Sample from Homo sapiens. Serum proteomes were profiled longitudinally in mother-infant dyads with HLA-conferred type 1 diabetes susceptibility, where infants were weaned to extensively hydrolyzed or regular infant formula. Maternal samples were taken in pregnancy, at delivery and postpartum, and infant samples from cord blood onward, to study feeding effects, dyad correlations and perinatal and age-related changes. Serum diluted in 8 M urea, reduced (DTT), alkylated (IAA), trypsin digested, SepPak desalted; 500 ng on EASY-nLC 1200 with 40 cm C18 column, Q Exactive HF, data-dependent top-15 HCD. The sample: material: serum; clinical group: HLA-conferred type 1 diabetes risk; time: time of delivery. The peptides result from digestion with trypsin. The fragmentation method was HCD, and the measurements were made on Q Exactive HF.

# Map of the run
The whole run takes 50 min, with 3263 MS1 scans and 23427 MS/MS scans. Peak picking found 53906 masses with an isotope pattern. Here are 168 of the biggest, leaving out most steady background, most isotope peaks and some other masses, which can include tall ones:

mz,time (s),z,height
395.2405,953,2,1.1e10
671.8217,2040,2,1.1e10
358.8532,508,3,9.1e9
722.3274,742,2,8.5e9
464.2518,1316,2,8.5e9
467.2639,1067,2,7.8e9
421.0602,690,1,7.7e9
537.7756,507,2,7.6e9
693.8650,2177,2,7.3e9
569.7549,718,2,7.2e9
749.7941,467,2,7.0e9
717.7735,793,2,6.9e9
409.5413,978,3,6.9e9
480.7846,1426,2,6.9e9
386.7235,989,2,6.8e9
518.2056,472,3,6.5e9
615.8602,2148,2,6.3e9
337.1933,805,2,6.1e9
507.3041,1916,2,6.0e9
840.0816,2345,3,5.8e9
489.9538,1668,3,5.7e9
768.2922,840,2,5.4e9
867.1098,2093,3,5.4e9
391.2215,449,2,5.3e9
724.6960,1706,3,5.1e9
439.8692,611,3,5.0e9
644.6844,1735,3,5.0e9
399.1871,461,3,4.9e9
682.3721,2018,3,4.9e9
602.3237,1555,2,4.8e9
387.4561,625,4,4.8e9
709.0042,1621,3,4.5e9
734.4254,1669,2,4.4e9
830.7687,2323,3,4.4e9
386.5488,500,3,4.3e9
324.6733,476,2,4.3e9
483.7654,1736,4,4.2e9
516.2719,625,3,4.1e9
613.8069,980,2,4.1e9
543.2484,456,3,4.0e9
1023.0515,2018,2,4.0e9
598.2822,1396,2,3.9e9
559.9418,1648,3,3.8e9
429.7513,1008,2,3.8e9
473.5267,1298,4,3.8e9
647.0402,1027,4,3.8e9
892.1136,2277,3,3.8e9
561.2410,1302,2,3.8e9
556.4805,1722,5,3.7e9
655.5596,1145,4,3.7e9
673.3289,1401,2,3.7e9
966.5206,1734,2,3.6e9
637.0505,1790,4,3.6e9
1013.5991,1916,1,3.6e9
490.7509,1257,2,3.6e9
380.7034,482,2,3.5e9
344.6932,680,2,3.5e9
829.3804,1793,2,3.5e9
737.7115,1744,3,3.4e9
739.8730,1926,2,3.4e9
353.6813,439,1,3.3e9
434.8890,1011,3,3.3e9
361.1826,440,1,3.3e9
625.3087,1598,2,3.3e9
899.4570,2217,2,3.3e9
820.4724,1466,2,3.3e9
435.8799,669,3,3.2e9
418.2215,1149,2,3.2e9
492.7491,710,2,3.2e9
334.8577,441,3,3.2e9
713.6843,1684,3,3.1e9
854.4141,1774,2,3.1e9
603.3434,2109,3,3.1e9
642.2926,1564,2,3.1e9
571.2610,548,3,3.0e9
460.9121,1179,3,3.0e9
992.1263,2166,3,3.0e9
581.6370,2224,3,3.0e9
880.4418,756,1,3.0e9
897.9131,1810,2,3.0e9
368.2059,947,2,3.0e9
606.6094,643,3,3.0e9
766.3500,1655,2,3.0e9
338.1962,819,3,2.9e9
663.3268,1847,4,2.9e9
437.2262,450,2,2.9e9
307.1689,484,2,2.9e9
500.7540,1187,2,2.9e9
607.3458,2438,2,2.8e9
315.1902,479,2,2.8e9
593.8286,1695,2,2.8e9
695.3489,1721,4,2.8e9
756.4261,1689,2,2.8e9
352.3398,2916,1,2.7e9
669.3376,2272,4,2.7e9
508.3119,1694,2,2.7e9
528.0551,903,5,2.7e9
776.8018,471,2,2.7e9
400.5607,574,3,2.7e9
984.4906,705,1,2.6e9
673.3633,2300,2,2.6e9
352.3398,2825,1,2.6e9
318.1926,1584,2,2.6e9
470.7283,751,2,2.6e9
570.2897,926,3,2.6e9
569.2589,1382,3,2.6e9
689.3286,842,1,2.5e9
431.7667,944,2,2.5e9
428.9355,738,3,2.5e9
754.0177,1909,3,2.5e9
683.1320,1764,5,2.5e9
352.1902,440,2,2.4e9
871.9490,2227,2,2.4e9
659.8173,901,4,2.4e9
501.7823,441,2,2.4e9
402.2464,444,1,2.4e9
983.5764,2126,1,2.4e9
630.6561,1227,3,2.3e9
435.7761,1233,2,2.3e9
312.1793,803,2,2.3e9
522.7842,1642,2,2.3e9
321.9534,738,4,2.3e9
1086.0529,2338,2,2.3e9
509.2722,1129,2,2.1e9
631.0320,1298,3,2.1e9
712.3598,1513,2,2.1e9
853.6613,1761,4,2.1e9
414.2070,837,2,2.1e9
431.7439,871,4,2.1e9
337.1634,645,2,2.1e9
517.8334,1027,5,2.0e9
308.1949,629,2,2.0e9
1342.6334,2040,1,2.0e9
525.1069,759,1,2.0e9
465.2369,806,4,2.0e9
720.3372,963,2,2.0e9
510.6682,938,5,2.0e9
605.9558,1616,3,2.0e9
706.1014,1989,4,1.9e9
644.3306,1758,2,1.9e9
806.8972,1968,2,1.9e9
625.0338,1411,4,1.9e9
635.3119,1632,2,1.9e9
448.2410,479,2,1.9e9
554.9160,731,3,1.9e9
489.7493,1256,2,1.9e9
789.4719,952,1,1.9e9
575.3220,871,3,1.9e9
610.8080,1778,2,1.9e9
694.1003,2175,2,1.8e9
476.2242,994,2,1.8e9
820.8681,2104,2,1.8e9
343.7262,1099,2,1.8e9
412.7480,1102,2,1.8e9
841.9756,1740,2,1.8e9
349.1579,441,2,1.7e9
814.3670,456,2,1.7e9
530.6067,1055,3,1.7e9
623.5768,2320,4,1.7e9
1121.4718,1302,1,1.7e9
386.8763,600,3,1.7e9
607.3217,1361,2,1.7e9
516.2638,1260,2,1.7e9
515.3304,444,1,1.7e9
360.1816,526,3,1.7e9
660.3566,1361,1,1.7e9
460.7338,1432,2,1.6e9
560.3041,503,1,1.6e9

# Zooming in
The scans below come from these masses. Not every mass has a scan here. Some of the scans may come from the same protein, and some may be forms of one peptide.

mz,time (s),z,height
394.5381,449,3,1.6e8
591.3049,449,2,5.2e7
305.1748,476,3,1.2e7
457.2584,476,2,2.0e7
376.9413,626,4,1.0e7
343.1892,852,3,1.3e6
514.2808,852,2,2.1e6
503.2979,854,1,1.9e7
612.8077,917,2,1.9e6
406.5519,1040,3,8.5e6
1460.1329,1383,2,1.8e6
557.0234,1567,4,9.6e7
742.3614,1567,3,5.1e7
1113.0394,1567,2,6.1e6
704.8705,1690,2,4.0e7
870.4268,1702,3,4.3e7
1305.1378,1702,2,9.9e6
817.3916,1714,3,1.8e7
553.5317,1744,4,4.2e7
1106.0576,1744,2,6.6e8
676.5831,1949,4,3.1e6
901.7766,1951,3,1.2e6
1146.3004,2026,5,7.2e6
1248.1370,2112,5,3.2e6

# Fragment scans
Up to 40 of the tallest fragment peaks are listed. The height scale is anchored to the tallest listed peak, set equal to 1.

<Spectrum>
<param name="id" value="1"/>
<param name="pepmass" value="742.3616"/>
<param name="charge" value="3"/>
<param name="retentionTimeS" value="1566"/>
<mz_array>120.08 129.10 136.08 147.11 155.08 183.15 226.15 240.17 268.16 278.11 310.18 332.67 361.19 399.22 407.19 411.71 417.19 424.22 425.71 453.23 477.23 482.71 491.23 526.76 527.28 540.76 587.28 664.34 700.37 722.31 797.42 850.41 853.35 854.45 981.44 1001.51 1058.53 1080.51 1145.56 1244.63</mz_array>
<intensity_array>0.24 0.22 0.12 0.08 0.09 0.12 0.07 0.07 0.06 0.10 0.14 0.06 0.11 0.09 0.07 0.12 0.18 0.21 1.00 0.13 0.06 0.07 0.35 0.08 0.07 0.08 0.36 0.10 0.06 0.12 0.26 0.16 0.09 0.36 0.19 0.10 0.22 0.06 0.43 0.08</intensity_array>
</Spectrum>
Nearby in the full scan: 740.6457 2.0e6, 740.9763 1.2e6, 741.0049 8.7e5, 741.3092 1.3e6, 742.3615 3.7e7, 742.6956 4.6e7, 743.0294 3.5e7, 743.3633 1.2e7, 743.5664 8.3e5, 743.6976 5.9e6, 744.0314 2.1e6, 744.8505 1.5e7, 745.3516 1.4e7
Peptide call: KPDVSHGEMVSGFGPIYNYK (high)
Annotation:
| m/z | ion |
|---|---|
| 120.08 | F immonium |
| 129.10 | y1-H2O |
| 136.08 | Y immonium |
| 147.11 | y1 |
| 155.08 | GP internal |
| 226.15 | b2 |
| 268.16 | GPI internal |
| 278.11 | YN internal |
| 310.18 | y2 |
| 332.67 | b6^2 |
| 361.19 | b7^2 |
| 399.22 | y6^2 |
| 407.19 | y3-NH3 |
| 417.19 | b8-NH3^2 |
| 424.22 | y3 |
| 425.71 | b8^2 |
| 482.71 | b9-NH3^2 |
| 491.23 | b9^2 |
| 540.76 | b10^2 |
| 587.28 | y4 |
| 664.34 | b6 |
| 700.37 | y5 |
| 797.42 | y6 |
| 850.41 | b8 |
| 854.45 | y7 |
| 981.44 | b9 |
| 1001.51 | y8 |
| 1058.53 | y9 |
| 1080.51 | b10 |
| 1145.56 | y10 |
| 1244.63 | y11 |

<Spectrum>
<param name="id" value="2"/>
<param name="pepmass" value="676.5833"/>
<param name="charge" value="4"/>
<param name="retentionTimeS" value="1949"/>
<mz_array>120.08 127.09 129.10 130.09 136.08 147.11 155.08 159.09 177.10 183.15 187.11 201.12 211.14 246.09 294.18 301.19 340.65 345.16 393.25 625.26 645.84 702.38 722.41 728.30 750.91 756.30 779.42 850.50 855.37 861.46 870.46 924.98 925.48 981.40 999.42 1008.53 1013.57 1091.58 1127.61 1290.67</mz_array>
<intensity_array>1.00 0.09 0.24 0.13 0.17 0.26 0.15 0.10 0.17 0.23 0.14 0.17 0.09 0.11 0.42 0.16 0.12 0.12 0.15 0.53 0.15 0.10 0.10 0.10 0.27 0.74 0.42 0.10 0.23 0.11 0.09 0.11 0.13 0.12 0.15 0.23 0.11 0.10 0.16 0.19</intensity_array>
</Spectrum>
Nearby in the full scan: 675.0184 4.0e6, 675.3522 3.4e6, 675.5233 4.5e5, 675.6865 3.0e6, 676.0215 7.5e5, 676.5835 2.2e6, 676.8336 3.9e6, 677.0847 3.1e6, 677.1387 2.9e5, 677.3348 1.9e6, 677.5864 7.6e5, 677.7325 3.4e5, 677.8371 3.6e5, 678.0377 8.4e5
Peptide call: DVSHGEMVSGFGPIYNYKDTIVFK (high)
Annotation:
| m/z | ion |
|---|---|
| 120.08 | F immonium |
| 127.09 | GP-CO internal |
| 129.10 | y1-H2O |
| 130.09 | y1-NH3 |
| 136.08 | Y immonium |
| 147.11 | y1 |
| 155.08 | GP internal |
| 183.15 | PI-CO internal |
| 187.11 | a2 |
| 211.14 | PI internal |
| 294.18 | y2 |
| 393.25 | y3 |
| 625.26 | b6 |
| 645.84 | y10^2 |
| 702.38 | y11^2 |
| 722.41 | y6 |
| 728.30 | a7 |
| 750.91 | y12^2 |
| 756.30 | b7 |
| 779.42 | y13^2 |
| 850.50 | y7 |
| 855.37 | b8 |
| 924.98 | y16^2 |
| 925.48 | y16^2 iso1 |
| 981.40 | b10-H2O |
| 999.42 | b10 |
| 1013.57 | y8 |
| 1127.61 | y9 |
| 1290.67 | y10 |

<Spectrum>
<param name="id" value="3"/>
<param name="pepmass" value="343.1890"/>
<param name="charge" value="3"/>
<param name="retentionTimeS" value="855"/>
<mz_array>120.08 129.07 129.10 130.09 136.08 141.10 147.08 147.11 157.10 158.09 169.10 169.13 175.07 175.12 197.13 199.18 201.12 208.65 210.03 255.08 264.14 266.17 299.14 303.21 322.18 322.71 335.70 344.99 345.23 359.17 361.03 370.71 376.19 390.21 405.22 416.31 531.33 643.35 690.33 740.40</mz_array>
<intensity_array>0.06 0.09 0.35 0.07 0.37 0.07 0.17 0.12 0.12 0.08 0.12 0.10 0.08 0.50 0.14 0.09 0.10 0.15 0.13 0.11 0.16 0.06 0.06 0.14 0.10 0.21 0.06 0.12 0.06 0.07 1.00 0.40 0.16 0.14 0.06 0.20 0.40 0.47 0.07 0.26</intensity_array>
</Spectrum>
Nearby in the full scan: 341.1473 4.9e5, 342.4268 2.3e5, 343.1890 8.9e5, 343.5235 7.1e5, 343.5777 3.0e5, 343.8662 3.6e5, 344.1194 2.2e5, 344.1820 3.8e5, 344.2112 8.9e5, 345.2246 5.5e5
Peptide call: LSSPAT[Dehydrated]LNSR (fairly high)
Annotation:
| m/z | ion |
|---|---|
| 158.09 | y1-NH3 |
| 175.12 | y1 |
| 201.12 | b2 |
| 322.18 | y6^2 |
| 359.17 | y3-NH3 |
| 370.71 | y7^2 |
| 376.19 | y3 |
| 405.22 | y8-H2O^2 |
| 643.35 | y6 |
| 740.40 | y7 |

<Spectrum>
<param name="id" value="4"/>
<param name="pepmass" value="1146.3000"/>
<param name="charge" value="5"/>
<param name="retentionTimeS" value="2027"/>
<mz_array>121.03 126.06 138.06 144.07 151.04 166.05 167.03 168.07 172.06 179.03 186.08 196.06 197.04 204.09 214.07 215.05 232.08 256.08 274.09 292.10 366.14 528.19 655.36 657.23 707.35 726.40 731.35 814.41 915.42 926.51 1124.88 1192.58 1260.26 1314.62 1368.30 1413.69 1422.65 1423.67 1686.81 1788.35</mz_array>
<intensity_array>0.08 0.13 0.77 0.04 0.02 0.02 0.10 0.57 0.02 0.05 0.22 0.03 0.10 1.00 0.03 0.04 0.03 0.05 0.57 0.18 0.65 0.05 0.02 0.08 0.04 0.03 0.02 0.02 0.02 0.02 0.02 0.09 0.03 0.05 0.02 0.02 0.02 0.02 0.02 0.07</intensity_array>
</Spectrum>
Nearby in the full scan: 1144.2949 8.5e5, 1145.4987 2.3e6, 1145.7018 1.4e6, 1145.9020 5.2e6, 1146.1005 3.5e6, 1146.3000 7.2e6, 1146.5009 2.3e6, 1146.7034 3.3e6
Peptide call: FSLLGHASISC[Carbamidomethyl]TVENETIGVWRPSPPTC[Carbamidomethyl]EK plus an N-glycan near 2353 Da; its composition is open, taking the precursor as the M+2 isotope peak (fairly high)
Annotation:
| m/z | ion |
|---|---|
| 138.06 | oxonium HexNAc fragment |
| 144.07 | oxonium HexNAc fragment |
| 168.07 | oxonium HexNAc-2H2O |
| 186.08 | oxonium HexNAc-H2O |
| 204.09 | oxonium HexNAc |
| 366.14 | oxonium HexHexNAc |
| 528.19 | oxonium Hex2HexNAc |
| 655.36 | b6 |
| 707.35 | y12^2 |
| 726.40 | b7 |
| 814.41 | y14^2 |
| 915.42 | y8 |
| 926.51 | b9 |
| 1124.88 | Y0^3 |
| 1192.58 | Y1^3 |
| 1260.26 | Y2^3 |
| 1368.30 | Y4^3 |
| 1413.69 | y12 |
| 1686.81 | Y0^2 |
| 1788.35 | Y1^2 |

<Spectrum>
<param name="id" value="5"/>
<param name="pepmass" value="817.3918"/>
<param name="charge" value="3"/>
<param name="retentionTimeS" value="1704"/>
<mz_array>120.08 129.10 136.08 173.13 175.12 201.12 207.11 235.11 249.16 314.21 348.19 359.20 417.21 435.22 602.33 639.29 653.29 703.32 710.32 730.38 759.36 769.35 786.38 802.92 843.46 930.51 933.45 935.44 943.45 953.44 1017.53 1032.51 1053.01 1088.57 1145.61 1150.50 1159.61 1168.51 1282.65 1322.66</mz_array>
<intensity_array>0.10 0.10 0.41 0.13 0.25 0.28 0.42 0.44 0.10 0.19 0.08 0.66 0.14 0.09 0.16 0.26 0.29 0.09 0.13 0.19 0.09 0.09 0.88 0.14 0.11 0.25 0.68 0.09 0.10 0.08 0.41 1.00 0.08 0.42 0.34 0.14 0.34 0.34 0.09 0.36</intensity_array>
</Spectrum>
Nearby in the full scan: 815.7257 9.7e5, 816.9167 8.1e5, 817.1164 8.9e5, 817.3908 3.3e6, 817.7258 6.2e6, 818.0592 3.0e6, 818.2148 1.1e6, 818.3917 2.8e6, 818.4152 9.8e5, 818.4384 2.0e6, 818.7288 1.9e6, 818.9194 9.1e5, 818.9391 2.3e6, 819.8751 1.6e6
Peptide call: AYISMHSYSQHIVFPYSYTR (high)
Annotation:
| m/z | ion |
|---|---|
| 120.08 | F immonium |
| 136.08 | Y immonium |
| 173.13 | IS-CO internal |
| 175.12 | y1 |
| 201.12 | IS internal |
| 207.11 | a2 |
| 235.11 | b2 |
| 348.19 | b3 |
| 417.21 | b4-H2O |
| 435.22 | b4 |
| 653.29 | b11^2 |
| 703.32 | b6 |
| 759.36 | b13^2 |
| 769.35 | y6-NH3 |
| 786.38 | y6 |
| 933.45 | y7 |
| 1032.51 | y8 |
| 1145.61 | y9 |
| 1150.50 | b10-H2O |
| 1168.51 | b10 |
| 1282.65 | y10 |

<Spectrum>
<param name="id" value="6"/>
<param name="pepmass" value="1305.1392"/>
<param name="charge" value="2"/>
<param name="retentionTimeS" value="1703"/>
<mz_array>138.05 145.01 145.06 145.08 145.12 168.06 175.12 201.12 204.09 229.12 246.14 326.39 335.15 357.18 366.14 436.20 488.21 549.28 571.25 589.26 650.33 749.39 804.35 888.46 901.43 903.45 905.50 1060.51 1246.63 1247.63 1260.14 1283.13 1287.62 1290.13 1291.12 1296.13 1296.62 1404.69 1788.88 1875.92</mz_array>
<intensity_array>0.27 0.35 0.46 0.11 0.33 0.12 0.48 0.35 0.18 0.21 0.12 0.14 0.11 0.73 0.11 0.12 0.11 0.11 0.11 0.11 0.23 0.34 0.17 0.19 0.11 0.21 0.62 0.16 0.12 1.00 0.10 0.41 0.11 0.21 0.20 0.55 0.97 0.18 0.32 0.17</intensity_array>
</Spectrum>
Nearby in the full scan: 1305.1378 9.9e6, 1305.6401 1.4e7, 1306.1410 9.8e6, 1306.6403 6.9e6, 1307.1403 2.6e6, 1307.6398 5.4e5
Peptide call: DIQMTQSPSSLSASVGDRVTITC[Carbamidomethyl]R (high)
Annotation:
| m/z | ion |
|---|---|
| 175.12 | y1 |
| 201.12 | a2 |
| 229.12 | b2 |
| 335.15 | y2 |
| 357.18 | b3 |
| 436.20 | y3 |
| 488.21 | b4 |
| 549.28 | y4 |
| 571.25 | b5-H2O |
| 589.26 | b5 |
| 650.33 | y5 |
| 749.39 | y6 |
| 804.35 | b7 |
| 888.46 | y7-NH3 |
| 903.45 | y17^2 |
| 905.50 | y7 |
| 1060.51 | y9-NH3 |
| 1246.63 | y11-NH3 |
| 1247.63 | y23^2 |
| 1296.13 | parent-H2O^2 |
| 1296.62 | parent-NH3^2 |
| 1404.69 | y13-NH3 |
| 1788.88 | y17-NH3 |
| 1875.92 | y18-NH3 |

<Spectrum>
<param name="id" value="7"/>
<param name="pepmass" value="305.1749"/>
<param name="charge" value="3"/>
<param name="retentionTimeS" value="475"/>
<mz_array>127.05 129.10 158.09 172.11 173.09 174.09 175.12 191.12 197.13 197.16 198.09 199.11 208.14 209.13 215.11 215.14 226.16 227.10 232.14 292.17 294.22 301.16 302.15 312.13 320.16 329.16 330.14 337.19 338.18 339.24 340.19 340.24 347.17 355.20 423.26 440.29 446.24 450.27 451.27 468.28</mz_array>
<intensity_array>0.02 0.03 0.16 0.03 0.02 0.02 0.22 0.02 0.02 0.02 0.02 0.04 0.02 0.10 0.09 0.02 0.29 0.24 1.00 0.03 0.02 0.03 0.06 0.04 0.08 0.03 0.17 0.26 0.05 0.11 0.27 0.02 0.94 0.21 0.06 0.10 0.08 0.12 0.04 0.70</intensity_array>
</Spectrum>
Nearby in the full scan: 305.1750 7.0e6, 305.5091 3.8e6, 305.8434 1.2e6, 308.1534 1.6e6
Peptide call: KPELVN[Deamidated]GR (fairly high)
Annotation:
| m/z | ion |
|---|---|
| 158.09 | y1-NH3 |
| 174.09 | y3^2 |
| 175.12 | y1 |
| 199.11 | PE-CO internal |
| 208.14 | b2-H2O |
| 209.13 | b2-NH3 |
| 215.11 | y2-NH3 |
| 226.16 | b2 |
| 227.10 | PE internal |
| 232.14 | y2 |
| 329.16 | y3-H2O |
| 330.14 | y3-NH3 |
| 337.19 | b3-H2O |
| 340.19 | PEL internal |
| 347.17 | y3 |
| 355.20 | b3 |
| 440.29 | a4 |
| 446.24 | y4 |
| 450.27 | b4-H2O |
| 468.28 | b4 |

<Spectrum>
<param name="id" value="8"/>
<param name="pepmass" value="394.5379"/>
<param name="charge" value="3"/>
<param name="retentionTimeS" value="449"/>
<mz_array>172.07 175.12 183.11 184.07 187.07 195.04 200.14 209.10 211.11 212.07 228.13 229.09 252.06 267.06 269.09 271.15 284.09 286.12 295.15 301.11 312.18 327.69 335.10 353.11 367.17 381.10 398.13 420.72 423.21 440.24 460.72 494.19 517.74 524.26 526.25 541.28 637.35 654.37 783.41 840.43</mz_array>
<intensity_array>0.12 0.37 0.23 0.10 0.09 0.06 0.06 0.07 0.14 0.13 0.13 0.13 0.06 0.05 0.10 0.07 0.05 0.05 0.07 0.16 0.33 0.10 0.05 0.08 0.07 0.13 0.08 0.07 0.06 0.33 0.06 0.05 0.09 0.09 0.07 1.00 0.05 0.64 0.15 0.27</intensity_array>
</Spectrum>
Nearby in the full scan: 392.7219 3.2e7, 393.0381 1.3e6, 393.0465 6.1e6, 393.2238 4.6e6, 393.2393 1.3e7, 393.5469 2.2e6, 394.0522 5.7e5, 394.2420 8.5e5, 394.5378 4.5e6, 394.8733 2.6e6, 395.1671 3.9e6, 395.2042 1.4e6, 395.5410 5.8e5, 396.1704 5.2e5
Peptide call: LNNGEITQHR (high)
Annotation:
| m/z | ion |
|---|---|
| 172.07 | NG internal |
| 175.12 | y1 |
| 187.07 | GE internal |
| 200.14 | a2 |
| 211.11 | b2-NH3 |
| 228.13 | b2 |
| 229.09 | NN internal |
| 271.15 | y4^2 |
| 286.12 | NNG internal |
| 295.15 | y2-NH3 |
| 301.11 | NGE internal |
| 312.18 | y2 |
| 327.69 | y5^2 |
| 367.17 | TQH internal |
| 420.72 | y7^2 |
| 423.21 | y3-NH3 |
| 440.24 | y3 |
| 524.26 | y4-NH3 |
| 526.25 | y9-NH3^2 |
| 541.28 | y4 |
| 637.35 | y5-NH3 |
| 654.37 | y5 |
| 783.41 | y6 |
| 840.43 | y7 |

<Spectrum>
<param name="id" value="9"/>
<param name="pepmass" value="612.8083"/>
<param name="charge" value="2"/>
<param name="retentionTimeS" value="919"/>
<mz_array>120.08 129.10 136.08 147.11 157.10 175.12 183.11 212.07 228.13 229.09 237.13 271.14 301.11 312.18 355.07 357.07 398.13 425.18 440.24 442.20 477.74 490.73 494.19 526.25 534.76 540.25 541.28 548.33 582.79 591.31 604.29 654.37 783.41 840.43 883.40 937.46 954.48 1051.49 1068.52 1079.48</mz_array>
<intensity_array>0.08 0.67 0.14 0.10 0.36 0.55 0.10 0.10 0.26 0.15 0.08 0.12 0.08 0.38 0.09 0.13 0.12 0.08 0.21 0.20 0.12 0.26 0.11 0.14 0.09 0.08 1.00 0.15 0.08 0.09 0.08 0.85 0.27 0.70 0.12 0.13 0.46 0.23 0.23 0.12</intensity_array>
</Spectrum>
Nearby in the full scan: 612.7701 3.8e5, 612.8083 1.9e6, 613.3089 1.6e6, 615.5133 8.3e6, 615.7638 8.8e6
Compared with scan 8, this peptide measures about 43.01 Da heavier. The peaks in common include scan 8's y1, y2, y3, y4, y5, y6 and y7. Shifted by that mass: that scan's b2 to 271.14.
Peptide call: [Carbamyl]-LNNGEITQHR (fairly high)
Annotation:
| m/z | ion |
|---|---|
| 129.10 | a1 |
| 157.10 | b1 |
| 175.12 | y1 |
| 229.09 | NN internal |
| 271.14 | b2 |
| 301.11 | NGE internal |
| 312.18 | y2 |
| 425.18 | b4-NH3 |
| 440.24 | y3 |
| 442.20 | b4 |
| 477.74 | y8^2 |
| 526.25 | y9-NH3^2 |
| 534.76 | y9^2 |
| 541.28 | y4 |
| 604.29 | parent-NH3^2 |
| 654.37 | y5 |
| 783.41 | y6 |
| 840.43 | y7 |
| 937.46 | y8-NH3 |
| 954.48 | y8 |
| 1051.49 | y9-NH3 |
| 1068.52 | y9 |

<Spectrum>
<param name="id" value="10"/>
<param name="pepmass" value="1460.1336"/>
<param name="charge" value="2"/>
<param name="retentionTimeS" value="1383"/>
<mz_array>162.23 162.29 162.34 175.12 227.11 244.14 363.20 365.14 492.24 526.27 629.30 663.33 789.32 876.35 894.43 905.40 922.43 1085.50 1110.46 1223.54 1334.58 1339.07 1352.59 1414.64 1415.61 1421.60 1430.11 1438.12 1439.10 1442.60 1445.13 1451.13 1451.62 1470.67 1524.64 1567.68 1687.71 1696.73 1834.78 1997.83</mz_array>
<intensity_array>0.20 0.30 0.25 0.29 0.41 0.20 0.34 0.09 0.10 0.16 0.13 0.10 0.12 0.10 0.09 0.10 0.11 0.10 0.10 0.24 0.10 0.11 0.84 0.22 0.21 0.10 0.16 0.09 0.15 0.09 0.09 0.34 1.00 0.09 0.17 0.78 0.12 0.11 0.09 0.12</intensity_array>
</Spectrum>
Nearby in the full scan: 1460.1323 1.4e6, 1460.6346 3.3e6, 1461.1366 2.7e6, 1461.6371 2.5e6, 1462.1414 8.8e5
Peptide call: SRPANHC[Carbamidomethyl]VYFYGDEISFSC[Carbamidomethyl]HETSR (high)
Annotation:
| m/z | ion |
|---|---|
| 175.12 | y1 |
| 227.11 | b2-NH3 |
| 244.14 | b2 |
| 363.20 | y3 |
| 492.24 | y4 |
| 526.27 | b5 |
| 629.30 | y5 |
| 663.33 | b6 |
| 789.32 | y6 |
| 876.35 | y7 |
| 894.43 | a8 |
| 905.40 | b15^2 |
| 922.43 | b8 |
| 1085.50 | b9 |
| 1110.46 | y9 |
| 1223.54 | y10 |
| 1334.58 | y11-H2O |
| 1352.59 | y11 |
| 1451.13 | parent-H2O^2 |
| 1451.62 | parent-NH3^2 |
| 1524.64 | y13 |
| 1567.68 | b13 |
| 1687.71 | y14 |
| 1696.73 | b14 |
| 1834.78 | y15 |
| 1997.83 | y16 |

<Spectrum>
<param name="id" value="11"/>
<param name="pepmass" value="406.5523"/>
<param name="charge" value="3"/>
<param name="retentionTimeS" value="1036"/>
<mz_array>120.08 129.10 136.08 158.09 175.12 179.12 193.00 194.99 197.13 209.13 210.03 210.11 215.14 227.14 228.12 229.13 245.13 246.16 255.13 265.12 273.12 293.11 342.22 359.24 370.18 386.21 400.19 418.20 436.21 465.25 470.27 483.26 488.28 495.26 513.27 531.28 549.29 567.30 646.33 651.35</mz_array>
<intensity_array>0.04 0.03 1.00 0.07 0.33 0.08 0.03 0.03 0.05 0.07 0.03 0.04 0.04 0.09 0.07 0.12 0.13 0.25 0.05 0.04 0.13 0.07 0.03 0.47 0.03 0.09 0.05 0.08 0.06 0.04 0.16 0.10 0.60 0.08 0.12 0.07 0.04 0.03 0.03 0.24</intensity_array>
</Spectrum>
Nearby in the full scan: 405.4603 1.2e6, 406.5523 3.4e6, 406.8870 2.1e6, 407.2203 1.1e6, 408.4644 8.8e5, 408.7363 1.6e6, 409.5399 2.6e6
Peptide call: no peptide assigned

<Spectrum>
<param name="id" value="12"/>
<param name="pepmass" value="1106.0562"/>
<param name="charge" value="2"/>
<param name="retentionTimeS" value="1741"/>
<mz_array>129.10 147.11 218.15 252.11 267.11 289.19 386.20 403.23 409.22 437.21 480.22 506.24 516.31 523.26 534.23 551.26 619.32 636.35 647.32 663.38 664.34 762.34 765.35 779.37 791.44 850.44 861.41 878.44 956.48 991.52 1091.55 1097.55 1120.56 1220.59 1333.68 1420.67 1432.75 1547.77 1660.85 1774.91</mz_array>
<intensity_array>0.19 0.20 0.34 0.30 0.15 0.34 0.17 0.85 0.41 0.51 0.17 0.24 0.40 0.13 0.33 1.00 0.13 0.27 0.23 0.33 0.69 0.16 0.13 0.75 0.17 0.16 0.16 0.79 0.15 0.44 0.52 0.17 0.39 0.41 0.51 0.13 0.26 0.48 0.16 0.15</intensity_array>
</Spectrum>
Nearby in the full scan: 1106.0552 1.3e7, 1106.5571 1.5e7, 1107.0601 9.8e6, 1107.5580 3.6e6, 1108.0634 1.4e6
Peptide call: LGEHNIDVLEGNEQFINAAK (high)
Annotation:
| m/z | ion |
|---|---|
| 129.10 | y1-H2O |
| 147.11 | y1 |
| 218.15 | y2 |
| 252.11 | HN internal |
| 267.11 | EH internal |
| 289.19 | y3 |
| 386.20 | y4-NH3 |
| 403.23 | y4 |
| 409.22 | a4 |
| 437.21 | b4 |
| 480.22 | HNID internal |
| 516.31 | y5 |
| 523.26 | a5 |
| 534.23 | b5-NH3 |
| 551.26 | b5 |
| 636.35 | a6 |
| 647.32 | b6-NH3 |
| 663.38 | y6 |
| 664.34 | b6 |
| 762.34 | b7-NH3 |
| 779.37 | b7 |
| 791.44 | y7 |
| 850.44 | a8 |
| 861.41 | b8-NH3 |
| 878.44 | b8 |
| 956.48 | y17^2 |
| 991.52 | b9 |
| 1091.55 | y10 |
| 1097.55 | parent-NH3^2 |
| 1120.56 | b10 |
| 1220.59 | y11 |
| 1333.68 | y12 |
| 1420.67 | b13 |
| 1432.75 | y13 |
| 1547.77 | y14 |
| 1660.85 | y15 |
| 1774.91 | y16 |

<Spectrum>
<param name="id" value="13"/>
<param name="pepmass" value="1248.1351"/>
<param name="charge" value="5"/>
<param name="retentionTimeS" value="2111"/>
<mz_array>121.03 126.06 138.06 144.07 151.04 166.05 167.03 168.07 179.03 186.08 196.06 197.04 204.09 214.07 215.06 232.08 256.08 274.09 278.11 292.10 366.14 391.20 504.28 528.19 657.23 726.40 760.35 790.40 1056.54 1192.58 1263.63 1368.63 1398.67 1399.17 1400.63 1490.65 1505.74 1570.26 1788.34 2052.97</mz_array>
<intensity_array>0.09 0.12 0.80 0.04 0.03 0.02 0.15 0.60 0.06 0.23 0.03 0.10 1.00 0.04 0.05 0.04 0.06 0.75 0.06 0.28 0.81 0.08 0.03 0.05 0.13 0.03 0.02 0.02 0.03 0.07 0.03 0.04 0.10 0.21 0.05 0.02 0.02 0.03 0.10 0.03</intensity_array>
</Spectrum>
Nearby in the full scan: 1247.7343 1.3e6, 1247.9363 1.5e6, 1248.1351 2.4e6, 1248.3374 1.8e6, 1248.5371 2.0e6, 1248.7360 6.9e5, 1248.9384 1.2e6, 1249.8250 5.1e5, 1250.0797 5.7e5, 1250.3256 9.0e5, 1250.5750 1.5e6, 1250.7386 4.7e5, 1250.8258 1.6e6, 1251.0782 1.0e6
Peptide call: unassigned

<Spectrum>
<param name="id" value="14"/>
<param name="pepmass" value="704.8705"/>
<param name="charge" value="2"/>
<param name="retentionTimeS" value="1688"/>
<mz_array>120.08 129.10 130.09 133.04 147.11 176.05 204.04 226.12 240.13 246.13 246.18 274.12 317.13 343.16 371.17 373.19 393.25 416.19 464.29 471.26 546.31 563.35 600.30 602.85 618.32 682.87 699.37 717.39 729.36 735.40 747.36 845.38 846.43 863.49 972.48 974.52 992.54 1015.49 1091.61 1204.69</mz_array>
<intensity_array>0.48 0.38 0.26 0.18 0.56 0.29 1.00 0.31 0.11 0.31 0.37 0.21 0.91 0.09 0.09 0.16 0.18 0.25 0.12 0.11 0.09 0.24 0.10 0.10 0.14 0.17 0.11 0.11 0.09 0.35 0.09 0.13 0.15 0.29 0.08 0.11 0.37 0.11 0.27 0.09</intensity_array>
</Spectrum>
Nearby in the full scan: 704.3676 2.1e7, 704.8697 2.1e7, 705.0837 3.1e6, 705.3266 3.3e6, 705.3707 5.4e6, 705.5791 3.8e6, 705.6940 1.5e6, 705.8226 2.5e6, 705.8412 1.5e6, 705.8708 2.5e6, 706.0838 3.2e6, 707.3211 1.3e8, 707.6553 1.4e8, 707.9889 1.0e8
Peptide call: unknown

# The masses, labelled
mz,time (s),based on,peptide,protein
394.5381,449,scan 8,LNNGEITQHR,C4BPA
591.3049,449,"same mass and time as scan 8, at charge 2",LNNGEITQHR,C4BPA
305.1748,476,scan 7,KPELVN[Deamidated]GR,C4BPA
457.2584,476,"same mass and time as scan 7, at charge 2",KPELVN[Deamidated]GR,C4BPA
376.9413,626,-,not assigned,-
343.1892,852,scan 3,LSSPAT[Dehydrated]LNSR,"Trypsin (P00761) of Sus scrofa, a contaminant"
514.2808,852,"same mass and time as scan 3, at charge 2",LSSPAT[Dehydrated]LNSR,"Trypsin (P00761) of Sus scrofa, a contaminant"
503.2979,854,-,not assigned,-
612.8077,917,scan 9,[Carbamyl]-LNNGEITQHR,C4BPA
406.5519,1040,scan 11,not assigned,-
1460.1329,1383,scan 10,SRPANHC[Carbamidomethyl]VYFYGDEISFSC[Carbamidomethyl]HETSR,C4BPA
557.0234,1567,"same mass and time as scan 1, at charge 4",KPDVSHGEMVSGFGPIYNYK,C4BPA
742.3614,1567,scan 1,KPDVSHGEMVSGFGPIYNYK,C4BPA
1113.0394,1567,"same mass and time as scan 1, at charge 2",KPDVSHGEMVSGFGPIYNYK,C4BPA
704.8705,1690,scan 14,not assigned,-
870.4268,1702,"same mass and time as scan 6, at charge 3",DIQMTQSPSSLSASVGDRVTITC[Carbamidomethyl]R,IGKV1-27 (or a close relative)
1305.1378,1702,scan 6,DIQMTQSPSSLSASVGDRVTITC[Carbamidomethyl]R,IGKV1-27 (or a close relative)
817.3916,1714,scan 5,AYISMHSYSQHIVFPYSYTR,CPB2
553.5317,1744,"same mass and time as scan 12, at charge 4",LGEHNIDVLEGNEQFINAAK,"Trypsin (P00761) of Sus scrofa, a contaminant"
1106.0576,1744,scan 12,LGEHNIDVLEGNEQFINAAK,"Trypsin (P00761) of Sus scrofa, a contaminant"
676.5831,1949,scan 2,DVSHGEMVSGFGPIYNYKDTIVFK,C4BPA
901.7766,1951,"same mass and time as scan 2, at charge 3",DVSHGEMVSGFGPIYNYKDTIVFK,C4BPA
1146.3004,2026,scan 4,"FSLLGHASISC[Carbamidomethyl]TVENETIGVWRPSPPTC[Carbamidomethyl]EK carrying about 2353 Da of N-glycan of unsettled composition, taking the precursor as the M+2 isotope peak",C4BPA
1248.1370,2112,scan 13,not assigned,-

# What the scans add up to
- Scans 1, 2, 4, 7, 8, 9 and 10: 6 peptides of C4b-binding protein alpha chain (C4BPA, P04003). These scans cover residues 207-236, 241-266, 370-379, 381-404 and 486-493 of its 597 residues.
- Scans 3 and 12: 2 peptides of Trypsin (P00761, Sus scrofa), a common contaminant. These scans cover residues 58-77 and 98-107 of its 231 residues.